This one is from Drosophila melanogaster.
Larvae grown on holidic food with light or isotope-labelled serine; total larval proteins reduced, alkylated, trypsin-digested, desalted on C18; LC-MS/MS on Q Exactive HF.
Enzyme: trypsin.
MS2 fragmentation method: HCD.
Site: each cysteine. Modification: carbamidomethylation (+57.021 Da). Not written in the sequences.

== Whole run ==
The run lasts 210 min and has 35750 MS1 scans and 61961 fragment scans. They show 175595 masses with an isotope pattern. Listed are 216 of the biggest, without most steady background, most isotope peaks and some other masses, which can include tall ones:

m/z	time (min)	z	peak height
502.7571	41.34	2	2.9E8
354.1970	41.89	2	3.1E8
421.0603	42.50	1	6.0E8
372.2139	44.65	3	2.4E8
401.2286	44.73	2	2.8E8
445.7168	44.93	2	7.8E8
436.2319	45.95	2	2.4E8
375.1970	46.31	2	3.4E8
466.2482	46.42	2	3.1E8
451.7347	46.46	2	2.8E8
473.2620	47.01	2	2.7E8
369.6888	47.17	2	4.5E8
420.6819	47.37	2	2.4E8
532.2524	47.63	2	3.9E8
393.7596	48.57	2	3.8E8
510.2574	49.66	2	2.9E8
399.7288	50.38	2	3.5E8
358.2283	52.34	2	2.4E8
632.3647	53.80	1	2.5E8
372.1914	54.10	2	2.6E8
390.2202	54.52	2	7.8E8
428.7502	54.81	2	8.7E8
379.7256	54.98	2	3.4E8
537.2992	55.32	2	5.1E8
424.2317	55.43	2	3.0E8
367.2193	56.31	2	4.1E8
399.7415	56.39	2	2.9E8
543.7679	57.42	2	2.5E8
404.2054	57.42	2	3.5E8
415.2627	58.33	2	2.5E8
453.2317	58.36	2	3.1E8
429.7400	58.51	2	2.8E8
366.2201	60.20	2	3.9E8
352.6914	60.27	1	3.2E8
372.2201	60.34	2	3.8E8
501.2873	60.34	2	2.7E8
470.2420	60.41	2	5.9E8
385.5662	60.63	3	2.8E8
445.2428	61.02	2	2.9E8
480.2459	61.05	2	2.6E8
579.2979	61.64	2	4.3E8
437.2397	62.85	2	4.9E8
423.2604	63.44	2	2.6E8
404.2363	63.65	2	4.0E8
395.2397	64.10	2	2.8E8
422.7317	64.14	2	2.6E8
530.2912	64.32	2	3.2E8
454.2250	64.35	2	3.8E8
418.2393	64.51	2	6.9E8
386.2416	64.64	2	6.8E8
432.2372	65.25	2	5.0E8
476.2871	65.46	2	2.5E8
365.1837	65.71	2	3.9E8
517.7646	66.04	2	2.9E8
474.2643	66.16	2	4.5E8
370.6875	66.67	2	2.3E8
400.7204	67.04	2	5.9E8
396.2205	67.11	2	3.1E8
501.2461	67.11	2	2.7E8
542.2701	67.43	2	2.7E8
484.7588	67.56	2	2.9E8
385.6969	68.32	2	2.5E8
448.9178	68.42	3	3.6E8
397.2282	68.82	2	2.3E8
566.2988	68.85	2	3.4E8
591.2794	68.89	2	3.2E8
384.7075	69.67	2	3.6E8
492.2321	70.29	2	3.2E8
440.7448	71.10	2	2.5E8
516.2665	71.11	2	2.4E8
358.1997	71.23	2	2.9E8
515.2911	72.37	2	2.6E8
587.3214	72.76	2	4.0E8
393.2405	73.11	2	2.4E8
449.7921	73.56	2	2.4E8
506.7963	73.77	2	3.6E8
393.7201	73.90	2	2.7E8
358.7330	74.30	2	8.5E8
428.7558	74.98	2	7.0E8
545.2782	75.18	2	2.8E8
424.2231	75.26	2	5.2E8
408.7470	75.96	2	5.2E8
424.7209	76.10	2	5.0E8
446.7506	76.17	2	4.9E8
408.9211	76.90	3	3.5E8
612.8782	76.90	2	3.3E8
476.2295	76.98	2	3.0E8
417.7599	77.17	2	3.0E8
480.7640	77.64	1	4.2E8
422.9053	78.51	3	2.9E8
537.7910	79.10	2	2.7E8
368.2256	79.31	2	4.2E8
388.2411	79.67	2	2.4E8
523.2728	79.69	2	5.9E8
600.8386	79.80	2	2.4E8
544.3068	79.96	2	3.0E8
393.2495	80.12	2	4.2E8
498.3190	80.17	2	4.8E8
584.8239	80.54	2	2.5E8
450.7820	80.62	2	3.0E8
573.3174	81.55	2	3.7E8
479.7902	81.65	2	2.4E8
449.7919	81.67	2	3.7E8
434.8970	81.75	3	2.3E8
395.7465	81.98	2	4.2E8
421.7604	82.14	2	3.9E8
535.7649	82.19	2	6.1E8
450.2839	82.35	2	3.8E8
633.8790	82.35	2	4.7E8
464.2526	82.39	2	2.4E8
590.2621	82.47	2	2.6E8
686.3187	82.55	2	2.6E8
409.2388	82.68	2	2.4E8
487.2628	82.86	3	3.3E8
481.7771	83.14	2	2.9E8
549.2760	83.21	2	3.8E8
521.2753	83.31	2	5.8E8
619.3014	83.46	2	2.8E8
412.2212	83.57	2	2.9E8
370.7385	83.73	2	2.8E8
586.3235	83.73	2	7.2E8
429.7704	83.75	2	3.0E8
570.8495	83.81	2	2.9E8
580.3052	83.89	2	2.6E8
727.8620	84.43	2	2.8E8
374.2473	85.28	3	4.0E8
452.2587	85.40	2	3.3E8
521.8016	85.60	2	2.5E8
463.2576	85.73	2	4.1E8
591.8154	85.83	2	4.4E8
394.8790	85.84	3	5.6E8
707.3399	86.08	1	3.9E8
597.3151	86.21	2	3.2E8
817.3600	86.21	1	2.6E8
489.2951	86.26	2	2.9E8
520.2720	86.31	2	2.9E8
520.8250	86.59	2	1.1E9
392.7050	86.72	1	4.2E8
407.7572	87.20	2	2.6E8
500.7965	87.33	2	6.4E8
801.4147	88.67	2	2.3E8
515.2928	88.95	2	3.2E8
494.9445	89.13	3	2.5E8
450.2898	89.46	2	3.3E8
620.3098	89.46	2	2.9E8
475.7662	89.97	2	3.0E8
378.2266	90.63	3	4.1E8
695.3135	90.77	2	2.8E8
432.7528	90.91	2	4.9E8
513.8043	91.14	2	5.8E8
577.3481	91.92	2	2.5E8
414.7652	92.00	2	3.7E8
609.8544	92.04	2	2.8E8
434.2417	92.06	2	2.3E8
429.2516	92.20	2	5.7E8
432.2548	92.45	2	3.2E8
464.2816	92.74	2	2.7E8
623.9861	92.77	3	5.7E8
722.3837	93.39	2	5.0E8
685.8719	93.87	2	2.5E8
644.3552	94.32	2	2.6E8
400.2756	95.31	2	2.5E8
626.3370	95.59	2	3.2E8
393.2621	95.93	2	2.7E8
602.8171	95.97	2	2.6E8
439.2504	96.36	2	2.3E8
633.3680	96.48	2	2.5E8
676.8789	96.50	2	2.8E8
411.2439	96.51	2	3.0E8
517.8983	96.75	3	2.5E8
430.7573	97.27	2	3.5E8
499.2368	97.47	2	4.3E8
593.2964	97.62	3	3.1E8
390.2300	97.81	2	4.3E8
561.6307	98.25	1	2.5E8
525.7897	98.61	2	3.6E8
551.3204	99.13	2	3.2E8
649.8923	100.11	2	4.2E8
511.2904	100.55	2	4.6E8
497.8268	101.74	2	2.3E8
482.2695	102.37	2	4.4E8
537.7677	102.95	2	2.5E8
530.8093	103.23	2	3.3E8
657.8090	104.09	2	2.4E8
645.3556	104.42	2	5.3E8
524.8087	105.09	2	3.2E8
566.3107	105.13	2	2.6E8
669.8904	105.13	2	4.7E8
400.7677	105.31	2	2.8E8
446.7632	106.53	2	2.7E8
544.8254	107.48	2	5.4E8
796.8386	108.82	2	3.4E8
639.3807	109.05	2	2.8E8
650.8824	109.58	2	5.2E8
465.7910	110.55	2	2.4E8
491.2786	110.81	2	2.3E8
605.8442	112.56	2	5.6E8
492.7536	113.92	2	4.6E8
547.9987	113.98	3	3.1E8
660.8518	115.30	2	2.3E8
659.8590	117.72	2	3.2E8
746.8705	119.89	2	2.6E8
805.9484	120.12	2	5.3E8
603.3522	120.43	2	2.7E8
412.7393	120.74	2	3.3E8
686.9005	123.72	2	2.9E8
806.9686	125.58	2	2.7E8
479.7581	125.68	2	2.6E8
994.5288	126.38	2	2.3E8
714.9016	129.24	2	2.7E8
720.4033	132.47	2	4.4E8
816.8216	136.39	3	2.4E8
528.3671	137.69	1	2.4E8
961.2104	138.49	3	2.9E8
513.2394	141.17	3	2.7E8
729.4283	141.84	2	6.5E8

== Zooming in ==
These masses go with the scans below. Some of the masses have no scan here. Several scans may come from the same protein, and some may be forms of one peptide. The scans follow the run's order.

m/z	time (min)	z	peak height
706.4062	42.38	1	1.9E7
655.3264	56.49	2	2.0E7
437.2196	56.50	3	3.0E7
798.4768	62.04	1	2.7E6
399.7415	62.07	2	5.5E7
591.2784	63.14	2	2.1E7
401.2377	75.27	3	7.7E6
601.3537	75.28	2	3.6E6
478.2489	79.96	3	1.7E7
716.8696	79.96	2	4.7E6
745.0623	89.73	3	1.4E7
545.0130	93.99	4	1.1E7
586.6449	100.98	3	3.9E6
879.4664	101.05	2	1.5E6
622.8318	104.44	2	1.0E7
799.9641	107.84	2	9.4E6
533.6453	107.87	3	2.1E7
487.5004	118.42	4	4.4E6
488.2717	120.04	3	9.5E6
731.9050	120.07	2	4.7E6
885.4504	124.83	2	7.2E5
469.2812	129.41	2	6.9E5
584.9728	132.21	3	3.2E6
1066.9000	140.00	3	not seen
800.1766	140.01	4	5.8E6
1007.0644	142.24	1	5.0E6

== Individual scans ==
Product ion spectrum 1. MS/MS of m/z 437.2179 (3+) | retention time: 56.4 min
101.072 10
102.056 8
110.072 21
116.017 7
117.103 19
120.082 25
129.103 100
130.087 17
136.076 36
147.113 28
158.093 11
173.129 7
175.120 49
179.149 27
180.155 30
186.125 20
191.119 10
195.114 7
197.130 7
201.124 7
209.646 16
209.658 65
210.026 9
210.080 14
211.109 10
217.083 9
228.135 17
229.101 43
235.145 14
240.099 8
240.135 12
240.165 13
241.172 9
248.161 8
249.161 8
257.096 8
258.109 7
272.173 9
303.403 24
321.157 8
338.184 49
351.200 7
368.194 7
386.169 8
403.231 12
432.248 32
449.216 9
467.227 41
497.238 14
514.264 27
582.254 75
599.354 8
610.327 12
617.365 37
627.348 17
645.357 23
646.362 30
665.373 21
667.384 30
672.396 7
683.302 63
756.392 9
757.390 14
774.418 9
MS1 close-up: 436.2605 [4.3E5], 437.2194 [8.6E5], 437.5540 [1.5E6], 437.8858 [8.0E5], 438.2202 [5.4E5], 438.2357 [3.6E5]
Fragment annotation: y1 +R = 175.120, y2 +Y = 338.184, y3 +E = 467.227, y4 +D = 582.254, y5 +T = 683.302, b4 = 514.264, b5 +L = 627.348, y1-NH3 = 158.093, y2-NH3 = 321.157, y3-H2O = 449.216, b2-NH3 = 240.135, b3-H2O = 368.194, b4-NH3 = 497.238, b5-NH3 = 610.327, a5 = 599.354, int(QEQ) = 386.169, imm Q = 101.072, imm E = 102.056, imm Y = 136.076
Possible identities:
#1 KQEQLTDEYR (confidence 99%)
Protein: Glutathione S transferase T1 (GstT1, Q7K0B6)

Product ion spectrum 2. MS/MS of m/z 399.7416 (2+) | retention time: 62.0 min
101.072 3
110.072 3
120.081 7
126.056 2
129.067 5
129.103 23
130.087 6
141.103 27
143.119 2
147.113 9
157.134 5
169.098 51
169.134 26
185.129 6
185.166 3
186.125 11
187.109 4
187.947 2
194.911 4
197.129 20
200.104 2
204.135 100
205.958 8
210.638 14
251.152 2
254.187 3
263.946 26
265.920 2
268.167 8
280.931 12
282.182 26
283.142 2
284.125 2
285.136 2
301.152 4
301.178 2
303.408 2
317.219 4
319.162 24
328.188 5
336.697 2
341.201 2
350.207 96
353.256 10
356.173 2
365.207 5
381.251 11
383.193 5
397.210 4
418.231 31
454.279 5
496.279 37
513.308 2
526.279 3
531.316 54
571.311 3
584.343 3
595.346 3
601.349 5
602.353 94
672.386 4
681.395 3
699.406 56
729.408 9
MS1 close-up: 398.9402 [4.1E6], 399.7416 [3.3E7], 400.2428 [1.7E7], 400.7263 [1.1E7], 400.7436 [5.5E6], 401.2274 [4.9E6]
Fragment annotation: y1 +K = 147.113, y2 +G = 204.135, y3 +D = 319.162, y4 +V = 418.231, y5 +I = 531.316, y6 +A = 602.353, y7 +P = 699.406, y7^2 = 350.207, b2 +VP = 197.129, b3 +A = 268.167, b4 +I = 381.251, b6 +VD = 595.346, y1-H2O = 129.103, y1-NH3 = 130.087, y2-H2O = 186.125, y2-NH3 = 187.109, y3-H2O = 301.152, y5-H2O = 513.308, y6-H2O = 584.343, y7-H2O = 681.395, y7-H2O^2 = 341.201, a2 = 169.134, a4 = 353.256, int(PA-CO) = 141.103, int(AI-CO) = 157.134, int(PA) = 169.098, int(AI) = 185.129, int(PAI) = 282.182, int(IVD) = 328.188, int(PAIVD) = 496.279
Possible identities:
#1 VPAIVDGK (confidence 99%)
Protein: Glutathione S transferase T1 (GstT1, Q7K0B6)

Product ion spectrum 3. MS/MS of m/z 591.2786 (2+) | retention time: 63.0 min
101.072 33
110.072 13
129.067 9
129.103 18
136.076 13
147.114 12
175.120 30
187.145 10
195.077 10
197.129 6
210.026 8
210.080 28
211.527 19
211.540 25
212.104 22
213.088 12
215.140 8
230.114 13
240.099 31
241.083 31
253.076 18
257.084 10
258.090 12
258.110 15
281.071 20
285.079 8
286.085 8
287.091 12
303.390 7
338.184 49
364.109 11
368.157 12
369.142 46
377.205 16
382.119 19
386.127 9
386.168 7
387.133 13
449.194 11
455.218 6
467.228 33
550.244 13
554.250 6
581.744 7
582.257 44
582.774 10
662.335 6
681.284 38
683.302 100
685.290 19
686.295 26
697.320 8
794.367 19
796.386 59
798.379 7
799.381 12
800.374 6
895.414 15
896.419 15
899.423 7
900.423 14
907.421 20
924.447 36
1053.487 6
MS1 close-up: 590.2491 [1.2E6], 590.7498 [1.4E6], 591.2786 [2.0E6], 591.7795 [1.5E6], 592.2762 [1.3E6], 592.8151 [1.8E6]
Compared with scan 1, this peptide measures about 128.09 Da lighter. Shared peaks include that scan's y1, y2, y3, y4 and y5. Shifted by that mass: scan 1's b4 to 386.168 (b3 here).
Fragment annotation: y1 +R = 175.120, y2 +Y = 338.184, y3 +E = 467.228, y4 +D = 582.257, y5 +T = 683.302, y6 +L = 796.386, y7 +Q = 924.447, y8 +E = 1053.487, b2 +QE = 258.110, b3 +Q = 386.168, y7-NH3 = 907.421, b2-H2O = 240.099, b2-NH3 = 241.083, b3-H2O = 368.157, b3-NH3 = 369.142, b6-H2O = 697.320, a1 = 101.072, a2 = 230.114, int(LT-CO) = 187.145, int(LT-H2O) = 197.129, int(LT) = 215.140, imm Y = 136.076
Possible identities:
#1 QEQLTDEYR (confidence 99%)
Protein: Glutathione S transferase T1 (GstT1, Q7K0B6)

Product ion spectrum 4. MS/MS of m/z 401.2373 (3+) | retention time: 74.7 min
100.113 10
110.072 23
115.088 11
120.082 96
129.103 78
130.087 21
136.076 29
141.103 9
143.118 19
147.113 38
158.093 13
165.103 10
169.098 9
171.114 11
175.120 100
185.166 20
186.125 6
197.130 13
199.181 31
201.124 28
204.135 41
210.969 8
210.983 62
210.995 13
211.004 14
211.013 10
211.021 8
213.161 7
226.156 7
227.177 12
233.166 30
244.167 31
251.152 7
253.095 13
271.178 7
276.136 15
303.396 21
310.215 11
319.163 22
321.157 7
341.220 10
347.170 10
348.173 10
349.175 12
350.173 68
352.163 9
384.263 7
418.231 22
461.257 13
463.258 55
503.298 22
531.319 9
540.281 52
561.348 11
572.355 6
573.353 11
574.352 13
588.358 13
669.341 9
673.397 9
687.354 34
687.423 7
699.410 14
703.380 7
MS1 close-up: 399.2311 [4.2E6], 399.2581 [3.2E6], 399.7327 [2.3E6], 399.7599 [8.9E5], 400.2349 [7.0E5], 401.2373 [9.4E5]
Compared with scan 2, this peptide measures about 403.22 Da heavier. Shared peaks include scan 2's y1, y2, y3, y4, y5 and y7.
Fragment annotation: y1 +K = 147.113, y2 +G = 204.135, y3 +D = 319.163, y4 +V = 418.231, y5 +I = 531.319, y7 +PA = 699.410, b2 +FQ = 276.136, b4 +KV = 503.298, y1-H2O = 129.103, y1-NH3 = 130.087, y2-H2O = 186.125, imm F = 120.082
Possible identities:
#1 FQKVPAIVDGK (confidence 99%)
Protein: Glutathione S transferase T1 (GstT1, Q7K0B6)

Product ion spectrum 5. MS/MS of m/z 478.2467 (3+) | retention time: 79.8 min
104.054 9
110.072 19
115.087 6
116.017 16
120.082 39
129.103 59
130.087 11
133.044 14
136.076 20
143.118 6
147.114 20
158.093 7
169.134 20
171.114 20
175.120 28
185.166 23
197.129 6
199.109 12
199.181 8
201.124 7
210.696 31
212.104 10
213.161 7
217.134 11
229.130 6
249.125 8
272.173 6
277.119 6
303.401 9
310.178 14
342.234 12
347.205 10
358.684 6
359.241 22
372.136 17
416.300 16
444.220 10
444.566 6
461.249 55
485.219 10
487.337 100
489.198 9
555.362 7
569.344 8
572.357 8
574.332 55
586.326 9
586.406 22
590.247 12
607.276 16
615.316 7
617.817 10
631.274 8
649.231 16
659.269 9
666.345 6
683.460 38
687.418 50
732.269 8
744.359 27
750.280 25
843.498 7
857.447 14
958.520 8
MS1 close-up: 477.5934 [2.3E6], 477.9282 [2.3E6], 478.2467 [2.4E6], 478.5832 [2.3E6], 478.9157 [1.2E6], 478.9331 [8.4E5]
Fragment annotation: y1 +K = 147.114, y3 +LR = 416.300, y4 +A = 487.337, y5 +V = 586.406, y6 +P = 683.460, y6^2 = 342.234, y7 +C = 843.498, y8 +D = 958.520, y10^2 +FE = 617.817, y11^2 +P = 666.345, y11^3 = 444.566, b2 +TP = 199.109, b5 +FED = 590.247, b6 +C = 750.280, y1-H2O = 129.103, y1-NH3 = 130.087, b6-H2O = 732.269, a2 = 171.114, int(PFED) = 489.198, int(PFEDC) = 649.231, imm F = 120.082, imm C(cam) = 133.044
Possible identities:
#1 TPFEDCPVALRK (confidence 99%)
Protein: Glutathione S transferase T1 (GstT1, Q7K0B6)
Further peaks fit a co-eluting peptide: MKPNCILINTAR [z=3] - y1 = 175.120, y3 = 347.205, y4 = 461.249, y5 = 574.332, b5 = 631.274, y6 = 687.418, b6 = 744.359, b7 = 857.447

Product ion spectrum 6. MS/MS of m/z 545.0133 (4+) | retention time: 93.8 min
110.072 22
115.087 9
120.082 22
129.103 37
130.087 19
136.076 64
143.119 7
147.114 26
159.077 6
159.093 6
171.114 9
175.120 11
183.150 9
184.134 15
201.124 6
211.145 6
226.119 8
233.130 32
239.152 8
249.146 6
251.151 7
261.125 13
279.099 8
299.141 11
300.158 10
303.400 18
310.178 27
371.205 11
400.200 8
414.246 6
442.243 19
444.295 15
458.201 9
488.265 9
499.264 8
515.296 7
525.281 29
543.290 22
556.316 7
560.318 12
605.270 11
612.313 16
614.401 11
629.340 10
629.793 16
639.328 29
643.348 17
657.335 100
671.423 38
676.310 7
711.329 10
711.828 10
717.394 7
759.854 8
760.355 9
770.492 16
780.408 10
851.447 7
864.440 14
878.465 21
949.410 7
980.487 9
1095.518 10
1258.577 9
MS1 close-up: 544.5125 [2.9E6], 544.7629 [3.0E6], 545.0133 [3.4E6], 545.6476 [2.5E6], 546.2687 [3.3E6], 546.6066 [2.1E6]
Fragment annotation: y1 +K = 147.114, y2 +Y = 310.178, y4 +FV = 556.316, y5 +S = 643.348, y6 +H = 780.408, y7 +A = 851.447, y8 +E = 980.487, y9 +D = 1095.518, y10 +Y = 1258.577, y10^2 = 629.793, y11^2 +Y = 711.329, y12^2 +P = 759.854, b3 +VRD = 371.205, b4 +A = 442.243, b5 +T = 543.290, b6 +N = 657.335, y1-H2O = 129.103, y1-NH3 = 130.087, b2-NH3 = 239.152, b5-H2O = 525.281, b6-H2O = 639.328, a4 = 414.246, a5 = 515.296, a6 = 629.340, int(PY-CO) = 233.130, int(PY) = 261.125, int(YD) = 279.099, imm H = 110.072, imm F = 120.082, imm Y = 136.076, y11^2 M+1 = 711.828, y12^2 M+1 = 760.355
Possible identities:
#1 VRDATNPYYDEAHSFVYK isolated at M+2 (confidence 99%)
Protein: Glutathione S transferase T1 (GstT1, Q7K0B6)

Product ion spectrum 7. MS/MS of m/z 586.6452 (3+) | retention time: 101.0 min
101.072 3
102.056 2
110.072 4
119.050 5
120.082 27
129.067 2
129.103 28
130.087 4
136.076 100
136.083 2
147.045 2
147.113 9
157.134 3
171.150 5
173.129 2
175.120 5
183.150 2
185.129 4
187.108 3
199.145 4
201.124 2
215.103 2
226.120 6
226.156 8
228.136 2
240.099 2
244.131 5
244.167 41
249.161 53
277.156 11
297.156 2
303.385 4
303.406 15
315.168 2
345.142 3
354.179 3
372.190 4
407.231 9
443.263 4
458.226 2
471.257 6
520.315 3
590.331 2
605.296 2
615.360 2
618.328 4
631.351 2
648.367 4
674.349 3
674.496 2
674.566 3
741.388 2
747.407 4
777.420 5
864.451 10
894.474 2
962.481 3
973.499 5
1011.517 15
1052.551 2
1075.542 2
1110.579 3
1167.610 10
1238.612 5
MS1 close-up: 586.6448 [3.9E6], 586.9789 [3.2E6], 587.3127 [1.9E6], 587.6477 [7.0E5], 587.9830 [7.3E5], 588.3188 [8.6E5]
Fragment annotation: y1 +K = 147.113, y2 +P = 244.167, y3 +Y = 407.231, y4 +L = 520.315, y6 +EQ = 777.420, y7 +S = 864.451, y8 +F = 1011.517, y9 +V = 1110.579, y10 +G = 1167.610, y13^2 +ADK = 741.388, b2 +YL = 277.156, b7 = 747.407, b8 +F = 894.474, b11 +SEQ = 1238.612, y1-H2O = 129.103, y1-NH3 = 130.087, y2-H2O = 226.156, y5-NH3 = 631.351, a2 = 249.161, int(LA-CO) = 157.134, int(LA) = 185.129, int(DK) = 244.131, int(ADK) = 315.168, int(SEQ) = 345.142, int(ADKG) = 372.190, int(SEQL) = 458.226, imm Q = 101.072, imm E = 102.056, imm F = 120.082, imm Y = 136.076
Possible identities:
#1 YLADKGVFSEQLYPK (confidence 99%)
Protein: Glutathione S transferase T1 (GstT1, Q7K0B6)

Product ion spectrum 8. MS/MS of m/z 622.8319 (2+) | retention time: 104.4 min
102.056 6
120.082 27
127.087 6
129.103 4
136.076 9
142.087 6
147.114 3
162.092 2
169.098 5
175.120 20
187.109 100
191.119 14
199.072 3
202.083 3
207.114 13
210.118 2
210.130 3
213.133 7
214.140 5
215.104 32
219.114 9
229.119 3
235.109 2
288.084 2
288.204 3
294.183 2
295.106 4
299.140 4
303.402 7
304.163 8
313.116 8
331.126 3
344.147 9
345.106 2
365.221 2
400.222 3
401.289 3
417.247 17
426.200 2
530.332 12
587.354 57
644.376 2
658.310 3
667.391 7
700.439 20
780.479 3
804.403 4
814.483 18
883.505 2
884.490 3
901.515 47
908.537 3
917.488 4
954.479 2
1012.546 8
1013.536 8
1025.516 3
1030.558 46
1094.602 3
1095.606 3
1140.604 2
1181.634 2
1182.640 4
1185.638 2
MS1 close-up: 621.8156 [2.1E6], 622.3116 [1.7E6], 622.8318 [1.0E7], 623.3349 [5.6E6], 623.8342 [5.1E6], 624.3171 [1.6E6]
Fragment annotation: y1 +R = 175.120, y2 +E = 304.163, y3 +L = 417.247, y4 +L = 530.332, y5 +G = 587.354, y5^2 = 294.183, y6 +L = 700.439, y7 +N = 814.483, y8 +S = 901.515, y9 +E = 1030.558, b2 +DV = 215.104, b3 +E = 344.147, b6 +SNL = 658.310, y3-NH3 = 400.222, y8-H2O = 883.505, y8-NH3 = 884.490, y9-H2O = 1012.546, y9-NH3 = 1013.536, a2 = 187.109, int(SN) = 202.083, int(VE) = 229.119, int(ESN-H2O) = 313.116, int(ESN) = 331.126, imm E = 102.056
Possible identities:
#1 DVESNLGLLER (confidence 99%)
Protein: Glutathione S transferase T1 (GstT1, Q7K0B6)

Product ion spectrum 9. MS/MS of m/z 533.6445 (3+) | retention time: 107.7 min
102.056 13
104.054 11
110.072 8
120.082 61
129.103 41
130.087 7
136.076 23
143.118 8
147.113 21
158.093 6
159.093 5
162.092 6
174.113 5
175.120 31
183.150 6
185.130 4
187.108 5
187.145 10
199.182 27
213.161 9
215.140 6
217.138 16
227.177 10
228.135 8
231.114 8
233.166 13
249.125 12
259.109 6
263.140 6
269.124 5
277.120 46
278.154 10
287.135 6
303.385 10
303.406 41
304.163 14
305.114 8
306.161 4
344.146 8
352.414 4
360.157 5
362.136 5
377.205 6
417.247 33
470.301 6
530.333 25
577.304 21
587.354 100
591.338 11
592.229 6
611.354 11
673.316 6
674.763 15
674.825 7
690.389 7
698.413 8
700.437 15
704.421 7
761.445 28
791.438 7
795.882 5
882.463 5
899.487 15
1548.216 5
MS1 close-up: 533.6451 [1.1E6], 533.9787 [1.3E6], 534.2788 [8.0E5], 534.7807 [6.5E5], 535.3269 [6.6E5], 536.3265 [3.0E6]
Compared with scan 8, this peptide measures about 354.26 Da heavier. Shared peaks include that scan's y1, y2, y3, y4, y5 and y6. Moved by the same mass: scan 8's b3 to 698.413 (b6 here).
Fragment annotation: y1 +R = 175.120, y2 +E = 304.163, y3 +L = 417.247, y4 +L = 530.333, y5 +G = 587.354, y6 +L = 700.437, b2 +LI = 227.177, b4 +KD = 470.301, b6 +VE = 698.413, b8 +SN = 899.487, y1-NH3 = 158.093, y2-NH3 = 287.135, b8-NH3 = 882.463, a2 = 199.182, int(DVE) = 344.146, imm E = 102.056
Possible identities:
#1 LIKDVESNLGLLER (confidence 99%)
Protein: Glutathione S transferase T1 (GstT1, Q7K0B6)

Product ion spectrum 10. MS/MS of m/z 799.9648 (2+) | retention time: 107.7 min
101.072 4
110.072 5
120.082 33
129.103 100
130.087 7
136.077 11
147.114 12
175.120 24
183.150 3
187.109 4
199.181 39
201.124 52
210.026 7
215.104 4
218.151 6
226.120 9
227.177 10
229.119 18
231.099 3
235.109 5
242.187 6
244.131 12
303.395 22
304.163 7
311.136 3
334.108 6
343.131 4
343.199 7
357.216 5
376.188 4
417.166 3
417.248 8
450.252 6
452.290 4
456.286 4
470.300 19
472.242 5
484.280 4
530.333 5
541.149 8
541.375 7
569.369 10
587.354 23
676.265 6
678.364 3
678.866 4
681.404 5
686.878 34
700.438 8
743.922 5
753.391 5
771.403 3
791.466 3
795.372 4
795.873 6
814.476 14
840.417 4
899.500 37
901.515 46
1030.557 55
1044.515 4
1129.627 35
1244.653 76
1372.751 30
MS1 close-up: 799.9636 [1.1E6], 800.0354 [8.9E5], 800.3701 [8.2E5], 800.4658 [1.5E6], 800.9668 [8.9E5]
Same neutral mass as scan 9, at another charge and at about the same time. Shared peaks include that scan's b2, b4, y1, y2, y3, y4, y5 and y6.
Fragment annotation: y1 +R = 175.120, y2 +E = 304.163, y3 +L = 417.248, y4 +L = 530.333, y5 +G = 587.354, y6 +L = 700.438, y7 +N = 814.476, y8 +S = 901.515, y9 +E = 1030.557, y10 +V = 1129.627, y11 +D = 1244.653, y12 +K = 1372.751, y12^2 = 686.878, b2 +LI = 227.177, b4 +KD = 470.300, b5 +V = 569.369, b8^2 +ESN = 450.252, y12-NH3^2 = 678.364, b4-H2O = 452.290, a2 = 199.181, a5 = 541.375, int(DV-CO) = 187.109, int(VE-CO) = 201.124, int(DV) = 215.104, int(VE) = 229.119, int(IK) = 242.187, int(KD) = 244.131, int(KDV) = 343.199, int(IKD) = 357.216, int(IKDV) = 456.286, int(KDVE) = 472.242, y12-NH3^2 M+1 = 678.866
Possible identities:
#1 LIKDVESNLGLLER (confidence 99%)
Protein: Glutathione S transferase T1 (GstT1, Q7K0B6)

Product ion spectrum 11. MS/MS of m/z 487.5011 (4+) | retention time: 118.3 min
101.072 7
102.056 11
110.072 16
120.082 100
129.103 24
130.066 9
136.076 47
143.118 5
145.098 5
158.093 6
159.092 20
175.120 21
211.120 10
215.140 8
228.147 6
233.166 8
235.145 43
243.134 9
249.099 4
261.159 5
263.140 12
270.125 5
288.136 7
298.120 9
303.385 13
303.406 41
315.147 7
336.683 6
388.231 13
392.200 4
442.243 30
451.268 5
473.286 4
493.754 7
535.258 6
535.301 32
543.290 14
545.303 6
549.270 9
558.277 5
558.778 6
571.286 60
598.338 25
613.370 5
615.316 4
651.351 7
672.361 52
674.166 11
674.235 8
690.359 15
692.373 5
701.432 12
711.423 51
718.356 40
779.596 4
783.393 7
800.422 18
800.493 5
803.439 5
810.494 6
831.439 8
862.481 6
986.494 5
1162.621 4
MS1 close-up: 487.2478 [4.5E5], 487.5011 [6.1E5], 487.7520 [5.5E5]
Fragment annotation: y1 +R = 175.120, y3 +NV = 388.231, y4 +F = 535.301, y5 +H = 672.361, y5^2 = 336.683, y6 +Q = 800.422, y7 +W = 986.494, y7^2 = 493.754, y8^2 +E = 558.277, b2 +AR = 228.147, b4 +VD = 442.243, b5 +E = 571.286, b6 +F = 718.356, b7 +L = 831.439, y1-NH3 = 158.093, y6-NH3 = 783.393, y6-NH3^2 = 392.200, y8-H2O^2 = 549.270, b2-NH3 = 211.120, a5 = 543.290, a6 = 690.359, int(LE-CO) = 215.140, int(FL-CO) = 233.166, int(LE) = 243.134, int(FL) = 261.159, int(WQ) = 315.147, imm Q = 101.072, imm E = 102.056, imm H = 110.072, imm F = 120.082, imm W = 159.092, y8^2 M+1 = 558.778
Possible identities:
#1 ARVDEFLEWQHFNVR isolated at M+1 (confidence 99%)
Protein: Glutathione S transferase T1 (GstT1, Q7K0B6)

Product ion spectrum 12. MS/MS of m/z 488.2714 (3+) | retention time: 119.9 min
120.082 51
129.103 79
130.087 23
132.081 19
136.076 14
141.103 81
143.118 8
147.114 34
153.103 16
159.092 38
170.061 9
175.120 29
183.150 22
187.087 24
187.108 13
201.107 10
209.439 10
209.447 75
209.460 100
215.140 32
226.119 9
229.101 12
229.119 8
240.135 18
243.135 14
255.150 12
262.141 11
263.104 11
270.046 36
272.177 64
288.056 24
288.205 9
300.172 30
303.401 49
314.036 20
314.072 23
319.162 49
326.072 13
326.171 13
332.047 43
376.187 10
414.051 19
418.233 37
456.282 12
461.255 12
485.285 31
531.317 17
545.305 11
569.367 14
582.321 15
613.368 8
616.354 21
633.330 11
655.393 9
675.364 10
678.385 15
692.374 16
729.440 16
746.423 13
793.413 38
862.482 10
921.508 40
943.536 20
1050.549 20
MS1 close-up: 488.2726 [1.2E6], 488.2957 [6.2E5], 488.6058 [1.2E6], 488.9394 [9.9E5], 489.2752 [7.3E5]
Fragment annotation: y1 +K = 147.114, y2 +D = 262.141, y3 +G = 319.162, y4 +V = 418.233, y5 +L = 531.317, y6 +F = 678.385, y7 +D = 793.413, y8 +K = 921.508, y8^2 = 461.255, y9 +E = 1050.549, y10^2 +L = 582.321, y11^2 +W = 675.364, b2 +LW = 300.172, y1-H2O = 129.103, y1-NH3 = 130.087, y4-NH3^2 = 201.107, a2 = 272.177, int(DFL) = 376.187, imm F = 120.082, imm W = 159.092
Possible identities:
#1 LWLEKDFLVGDK (confidence 99%)
Protein: Glutathione S transferase T1 (GstT1, Q7K0B6)

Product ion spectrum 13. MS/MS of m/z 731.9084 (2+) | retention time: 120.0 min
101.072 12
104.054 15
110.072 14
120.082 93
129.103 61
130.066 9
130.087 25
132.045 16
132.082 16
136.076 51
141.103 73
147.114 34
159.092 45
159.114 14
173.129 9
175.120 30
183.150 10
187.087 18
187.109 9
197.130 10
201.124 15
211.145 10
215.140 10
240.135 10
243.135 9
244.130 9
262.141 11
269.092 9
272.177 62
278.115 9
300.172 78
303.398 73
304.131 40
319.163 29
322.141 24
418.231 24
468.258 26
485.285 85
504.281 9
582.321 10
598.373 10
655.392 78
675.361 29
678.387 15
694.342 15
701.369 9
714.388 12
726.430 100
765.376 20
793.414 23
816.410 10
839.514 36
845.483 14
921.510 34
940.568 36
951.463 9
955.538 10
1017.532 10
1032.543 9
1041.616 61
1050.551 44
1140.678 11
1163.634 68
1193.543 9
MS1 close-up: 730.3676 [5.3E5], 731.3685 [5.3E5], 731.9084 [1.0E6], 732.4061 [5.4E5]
Same neutral mass as scan 12, at another charge and at about the same time. Shared peaks include scan 12's y3, y4, y6, y7, y8, y9, y10^2 and y11^2.
Fragment annotation: y1 +K = 147.114, y2 +D = 262.141, y3 +G = 319.163, y4 +V = 418.231, y6 +FL = 678.387, y7 +D = 793.414, y8 +K = 921.510, y9 +E = 1050.551, y10 +L = 1163.634, y10^2 = 582.321, y11^2 +W = 675.361, b2 +LW = 300.172, y1-H2O = 129.103, y1-NH3 = 130.087, y2-H2O = 244.130, y9-H2O = 1032.543, a2 = 272.177, int(KDFL) = 504.281, imm F = 120.082, imm W = 159.092
Possible identities:
#1 LWLEKDFLVGDK (confidence 90%)
Protein: Glutathione S transferase T1 (GstT1, Q7K0B6)

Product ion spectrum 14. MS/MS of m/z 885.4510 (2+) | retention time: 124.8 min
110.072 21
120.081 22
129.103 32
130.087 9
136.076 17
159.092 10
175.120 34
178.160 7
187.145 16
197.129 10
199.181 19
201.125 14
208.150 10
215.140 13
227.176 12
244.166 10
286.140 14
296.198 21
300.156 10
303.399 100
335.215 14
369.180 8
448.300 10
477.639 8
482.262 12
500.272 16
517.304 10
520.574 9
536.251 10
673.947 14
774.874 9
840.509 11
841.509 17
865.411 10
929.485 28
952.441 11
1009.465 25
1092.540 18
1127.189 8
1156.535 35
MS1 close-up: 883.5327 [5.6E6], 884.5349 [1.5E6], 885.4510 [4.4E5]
Fragment annotation: y4 = 536.251, y7 +SEI = 865.411, y8 +S = 952.441, y9 +G = 1009.465, y10 +F = 1156.535, b2 +LT = 215.140, b5 +VAD = 500.272, y1-H2O = 129.103, y1-NH3 = 130.087, y10-CH4SO = 1092.540, b2-H2O = 197.129, b3-H2O = 296.198, b5-H2O = 482.262, a2 = 187.145, int(VAD) = 286.140, int(ADI) = 300.156, imm F = 120.081
Possible identities:
#1 LTVADIFGSSEINQM[Oxidation]K isolated at M+1 (confidence 90%)
Protein: Glutathione S transferase T1 (GstT1, Q7K0B6)

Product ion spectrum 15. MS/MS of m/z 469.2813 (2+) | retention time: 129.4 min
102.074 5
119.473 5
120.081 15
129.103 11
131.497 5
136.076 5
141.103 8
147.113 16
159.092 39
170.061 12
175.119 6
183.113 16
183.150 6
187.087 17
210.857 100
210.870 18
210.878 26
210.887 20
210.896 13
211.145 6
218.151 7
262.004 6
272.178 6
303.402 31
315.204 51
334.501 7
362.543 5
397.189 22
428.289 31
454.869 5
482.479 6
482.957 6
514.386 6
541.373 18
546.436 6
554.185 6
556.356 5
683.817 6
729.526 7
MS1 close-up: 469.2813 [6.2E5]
Fragment annotation: y1 +K = 147.113, y2 +A = 218.151, y3 +P = 315.204, y4 +L = 428.289, y5 +L = 541.373, b3 +[Gln->pyro-Glu]-QVW = 397.189, y1-H2O = 129.103, a2 = 183.113, imm W = 159.092
Possible identities:
#1 [Gln->pyro-Glu]-QVWLLPAK (confidence 99%)
Protein: Glutathione S transferase T1 (GstT1, Q7K0B6)

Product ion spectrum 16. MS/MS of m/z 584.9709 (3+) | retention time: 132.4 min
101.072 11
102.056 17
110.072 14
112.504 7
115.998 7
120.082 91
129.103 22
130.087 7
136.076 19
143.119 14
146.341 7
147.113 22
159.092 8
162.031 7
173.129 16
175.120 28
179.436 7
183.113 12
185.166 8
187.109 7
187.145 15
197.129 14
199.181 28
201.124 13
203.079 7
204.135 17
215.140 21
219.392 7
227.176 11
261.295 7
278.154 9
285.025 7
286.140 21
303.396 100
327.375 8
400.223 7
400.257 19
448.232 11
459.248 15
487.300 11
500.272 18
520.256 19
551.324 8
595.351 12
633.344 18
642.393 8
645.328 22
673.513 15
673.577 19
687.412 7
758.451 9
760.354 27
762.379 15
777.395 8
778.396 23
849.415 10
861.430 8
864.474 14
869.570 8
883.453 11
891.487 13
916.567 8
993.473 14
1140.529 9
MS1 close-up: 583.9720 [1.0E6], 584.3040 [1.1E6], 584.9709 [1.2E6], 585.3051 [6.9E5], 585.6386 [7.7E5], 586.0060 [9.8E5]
Fragment annotation: y1 +K = 147.113, y2 +M = 278.154, y4 +NQ = 520.256, y5 +I = 633.344, y6 +E = 762.379, y7 +S = 849.415, y9 +GS = 993.473, y10 +F = 1140.529, b2 +LT = 215.140, b5 +VAD = 500.272, y1-H2O = 129.103, y1-NH3 = 130.087, b2-H2O = 197.129, b6-H2O = 595.351, a2 = 187.145, int(VAD) = 286.140, imm Q = 101.072, imm E = 102.056, imm F = 120.082
Possible identities:
#1 LTVADIFGSSEINQMK (confidence 99%)
Protein: Glutathione S transferase T1 (GstT1, Q7K0B6)
Further peaks fit a co-eluting peptide: RYQLSELVDWFHR [z=3] - y1 = 175.120, b3 = 448.232, y3 = 459.248, y4 = 645.328, y5 = 760.354, b6 = 777.395

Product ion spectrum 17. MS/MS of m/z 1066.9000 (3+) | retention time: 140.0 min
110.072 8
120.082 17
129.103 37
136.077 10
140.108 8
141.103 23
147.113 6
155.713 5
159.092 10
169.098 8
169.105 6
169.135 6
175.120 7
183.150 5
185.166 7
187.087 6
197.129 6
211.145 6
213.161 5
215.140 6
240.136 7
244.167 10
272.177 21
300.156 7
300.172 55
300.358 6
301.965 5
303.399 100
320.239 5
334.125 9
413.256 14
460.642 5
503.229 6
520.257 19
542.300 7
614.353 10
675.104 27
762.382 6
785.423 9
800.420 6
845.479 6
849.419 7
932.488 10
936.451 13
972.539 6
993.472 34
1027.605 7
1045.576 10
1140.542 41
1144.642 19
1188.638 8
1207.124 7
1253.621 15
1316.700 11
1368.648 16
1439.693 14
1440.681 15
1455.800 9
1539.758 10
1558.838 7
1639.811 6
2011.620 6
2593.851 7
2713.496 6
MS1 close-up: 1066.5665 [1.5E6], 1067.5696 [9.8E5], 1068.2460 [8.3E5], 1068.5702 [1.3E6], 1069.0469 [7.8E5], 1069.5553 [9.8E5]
Fragment annotation: y1 +K = 147.113, y4 +NQM = 520.257, y6 +EI = 762.382, y7 +S = 849.419, y8 +S = 936.451, y9 +G = 993.472, y10 +F = 1140.542, y11 +I = 1253.621, y12 +D = 1368.648, y13 +A = 1439.693, y15 +TV = 1639.811, b2 +LW = 300.172, b3 +L = 413.256, b4 +E = 542.300, b6 +KD = 785.423, b7 +F = 932.488, b8 +L = 1045.576, b9 +V = 1144.642, b11 +GD = 1316.700, b17^2 = 972.539, y1-H2O = 129.103, y4-NH3 = 503.229, a2 = 272.177, int(LV-CO) = 185.166, int(LT-H2O) = 197.129, int(LV) = 213.161, int(LT) = 215.140, int(ADI) = 300.156, imm F = 120.082, imm W = 159.092
Possible identities:
#1 LWLEKDFLVGDKLTVADIFGSSEINQMK isolated at M+2 (confidence 99%)
Protein: Glutathione S transferase T1 (GstT1, Q7K0B6)

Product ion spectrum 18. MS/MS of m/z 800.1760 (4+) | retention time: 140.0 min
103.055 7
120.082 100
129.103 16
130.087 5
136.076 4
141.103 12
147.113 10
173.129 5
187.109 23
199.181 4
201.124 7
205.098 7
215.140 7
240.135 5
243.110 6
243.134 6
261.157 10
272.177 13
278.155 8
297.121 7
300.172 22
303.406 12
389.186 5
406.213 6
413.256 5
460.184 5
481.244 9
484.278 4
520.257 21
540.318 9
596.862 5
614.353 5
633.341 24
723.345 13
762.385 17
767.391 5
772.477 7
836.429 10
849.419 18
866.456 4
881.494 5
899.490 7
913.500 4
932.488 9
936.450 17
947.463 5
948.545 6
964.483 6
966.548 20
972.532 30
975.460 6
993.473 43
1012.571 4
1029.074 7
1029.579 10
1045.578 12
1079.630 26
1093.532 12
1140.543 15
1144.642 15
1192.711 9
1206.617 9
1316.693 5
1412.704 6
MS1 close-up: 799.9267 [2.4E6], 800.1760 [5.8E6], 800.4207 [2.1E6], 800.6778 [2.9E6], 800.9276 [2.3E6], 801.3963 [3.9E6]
Fragment annotation: y1 +K = 147.113, y2 +M = 278.155, y3 +Q = 406.213, y4 +N = 520.257, y5 +I = 633.341, y6 +E = 762.385, y7 +S = 849.419, y8 +S = 936.450, y9 +G = 993.473, y10 +F = 1140.543, b2 +LW = 300.172, b3 +L = 413.256, b7 = 932.488, b8 +L = 1045.578, b9 +V = 1144.642, b11 +GD = 1316.693, b17^2 = 972.532, b18^2 +I = 1029.074, y1-H2O = 129.103, y1-NH3 = 130.087, y3-NH3 = 389.186, y9-H2O = 975.460, a2 = 272.177, int(TV-CO) = 173.129, int(TV) = 201.124, int(FG) = 205.098, int(LT) = 215.140, int(NQ) = 243.110, int(LE) = 243.134, imm F = 120.082, b18^2 M+1 = 1029.579
Possible identities:
#1 LWLEKDFLVGDKLTVADIFGSSEINQMK isolated at M+1 (confidence 99%)
Protein: Glutathione S transferase T1 (GstT1, Q7K0B6)

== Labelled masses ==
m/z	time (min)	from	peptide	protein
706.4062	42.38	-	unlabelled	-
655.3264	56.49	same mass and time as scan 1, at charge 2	KQEQLTDEYR	GstT1
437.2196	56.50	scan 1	KQEQLTDEYR	GstT1
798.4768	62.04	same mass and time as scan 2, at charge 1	VPAIVDGK	GstT1
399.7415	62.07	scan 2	VPAIVDGK	GstT1
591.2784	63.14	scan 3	QEQLTDEYR	GstT1
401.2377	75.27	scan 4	FQKVPAIVDGK	GstT1
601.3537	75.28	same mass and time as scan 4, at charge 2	FQKVPAIVDGK	GstT1
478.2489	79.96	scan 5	TPFEDCPVALRK	GstT1
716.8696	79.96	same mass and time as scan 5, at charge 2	TPFEDCPVALRK	GstT1
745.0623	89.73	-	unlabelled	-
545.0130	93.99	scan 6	VRDATNPYYDEAHSFVYK isolated at M+2	GstT1
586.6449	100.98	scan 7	YLADKGVFSEQLYPK	GstT1
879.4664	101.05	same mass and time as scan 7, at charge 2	YLADKGVFSEQLYPK	GstT1
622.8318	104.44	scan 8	DVESNLGLLER	GstT1
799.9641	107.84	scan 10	LIKDVESNLGLLER	GstT1
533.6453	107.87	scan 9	LIKDVESNLGLLER	GstT1
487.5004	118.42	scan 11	ARVDEFLEWQHFNVR isolated at M+1	GstT1
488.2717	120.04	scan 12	LWLEKDFLVGDK	GstT1
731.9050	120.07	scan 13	LWLEKDFLVGDK	GstT1
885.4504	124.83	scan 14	LTVADIFGSSEINQM[Oxidation]K isolated at M+1	GstT1
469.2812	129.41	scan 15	[Gln->pyro-Glu]-QVWLLPAK	GstT1
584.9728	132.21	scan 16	LTVADIFGSSEINQMK	GstT1
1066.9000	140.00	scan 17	LWLEKDFLVGDKLTVADIFGSSEINQMK isolated at M+2	GstT1
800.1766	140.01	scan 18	LWLEKDFLVGDKLTVADIFGSSEINQMK isolated at M+1	GstT1
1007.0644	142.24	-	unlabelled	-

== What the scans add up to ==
- Scans 1, 2, 3, 4, 5, 6, 7, 8, 9, 10, 11, 12, 13, 14, 15, 16, 17 and 18: 14 peptides of Glutathione S transferase T1 (GstT1, Q7K0B6). These scans cover residues 28-48, 53-63, 75-89, 95-109, 118-125, 139-180 and 201-218 of its 228 residues.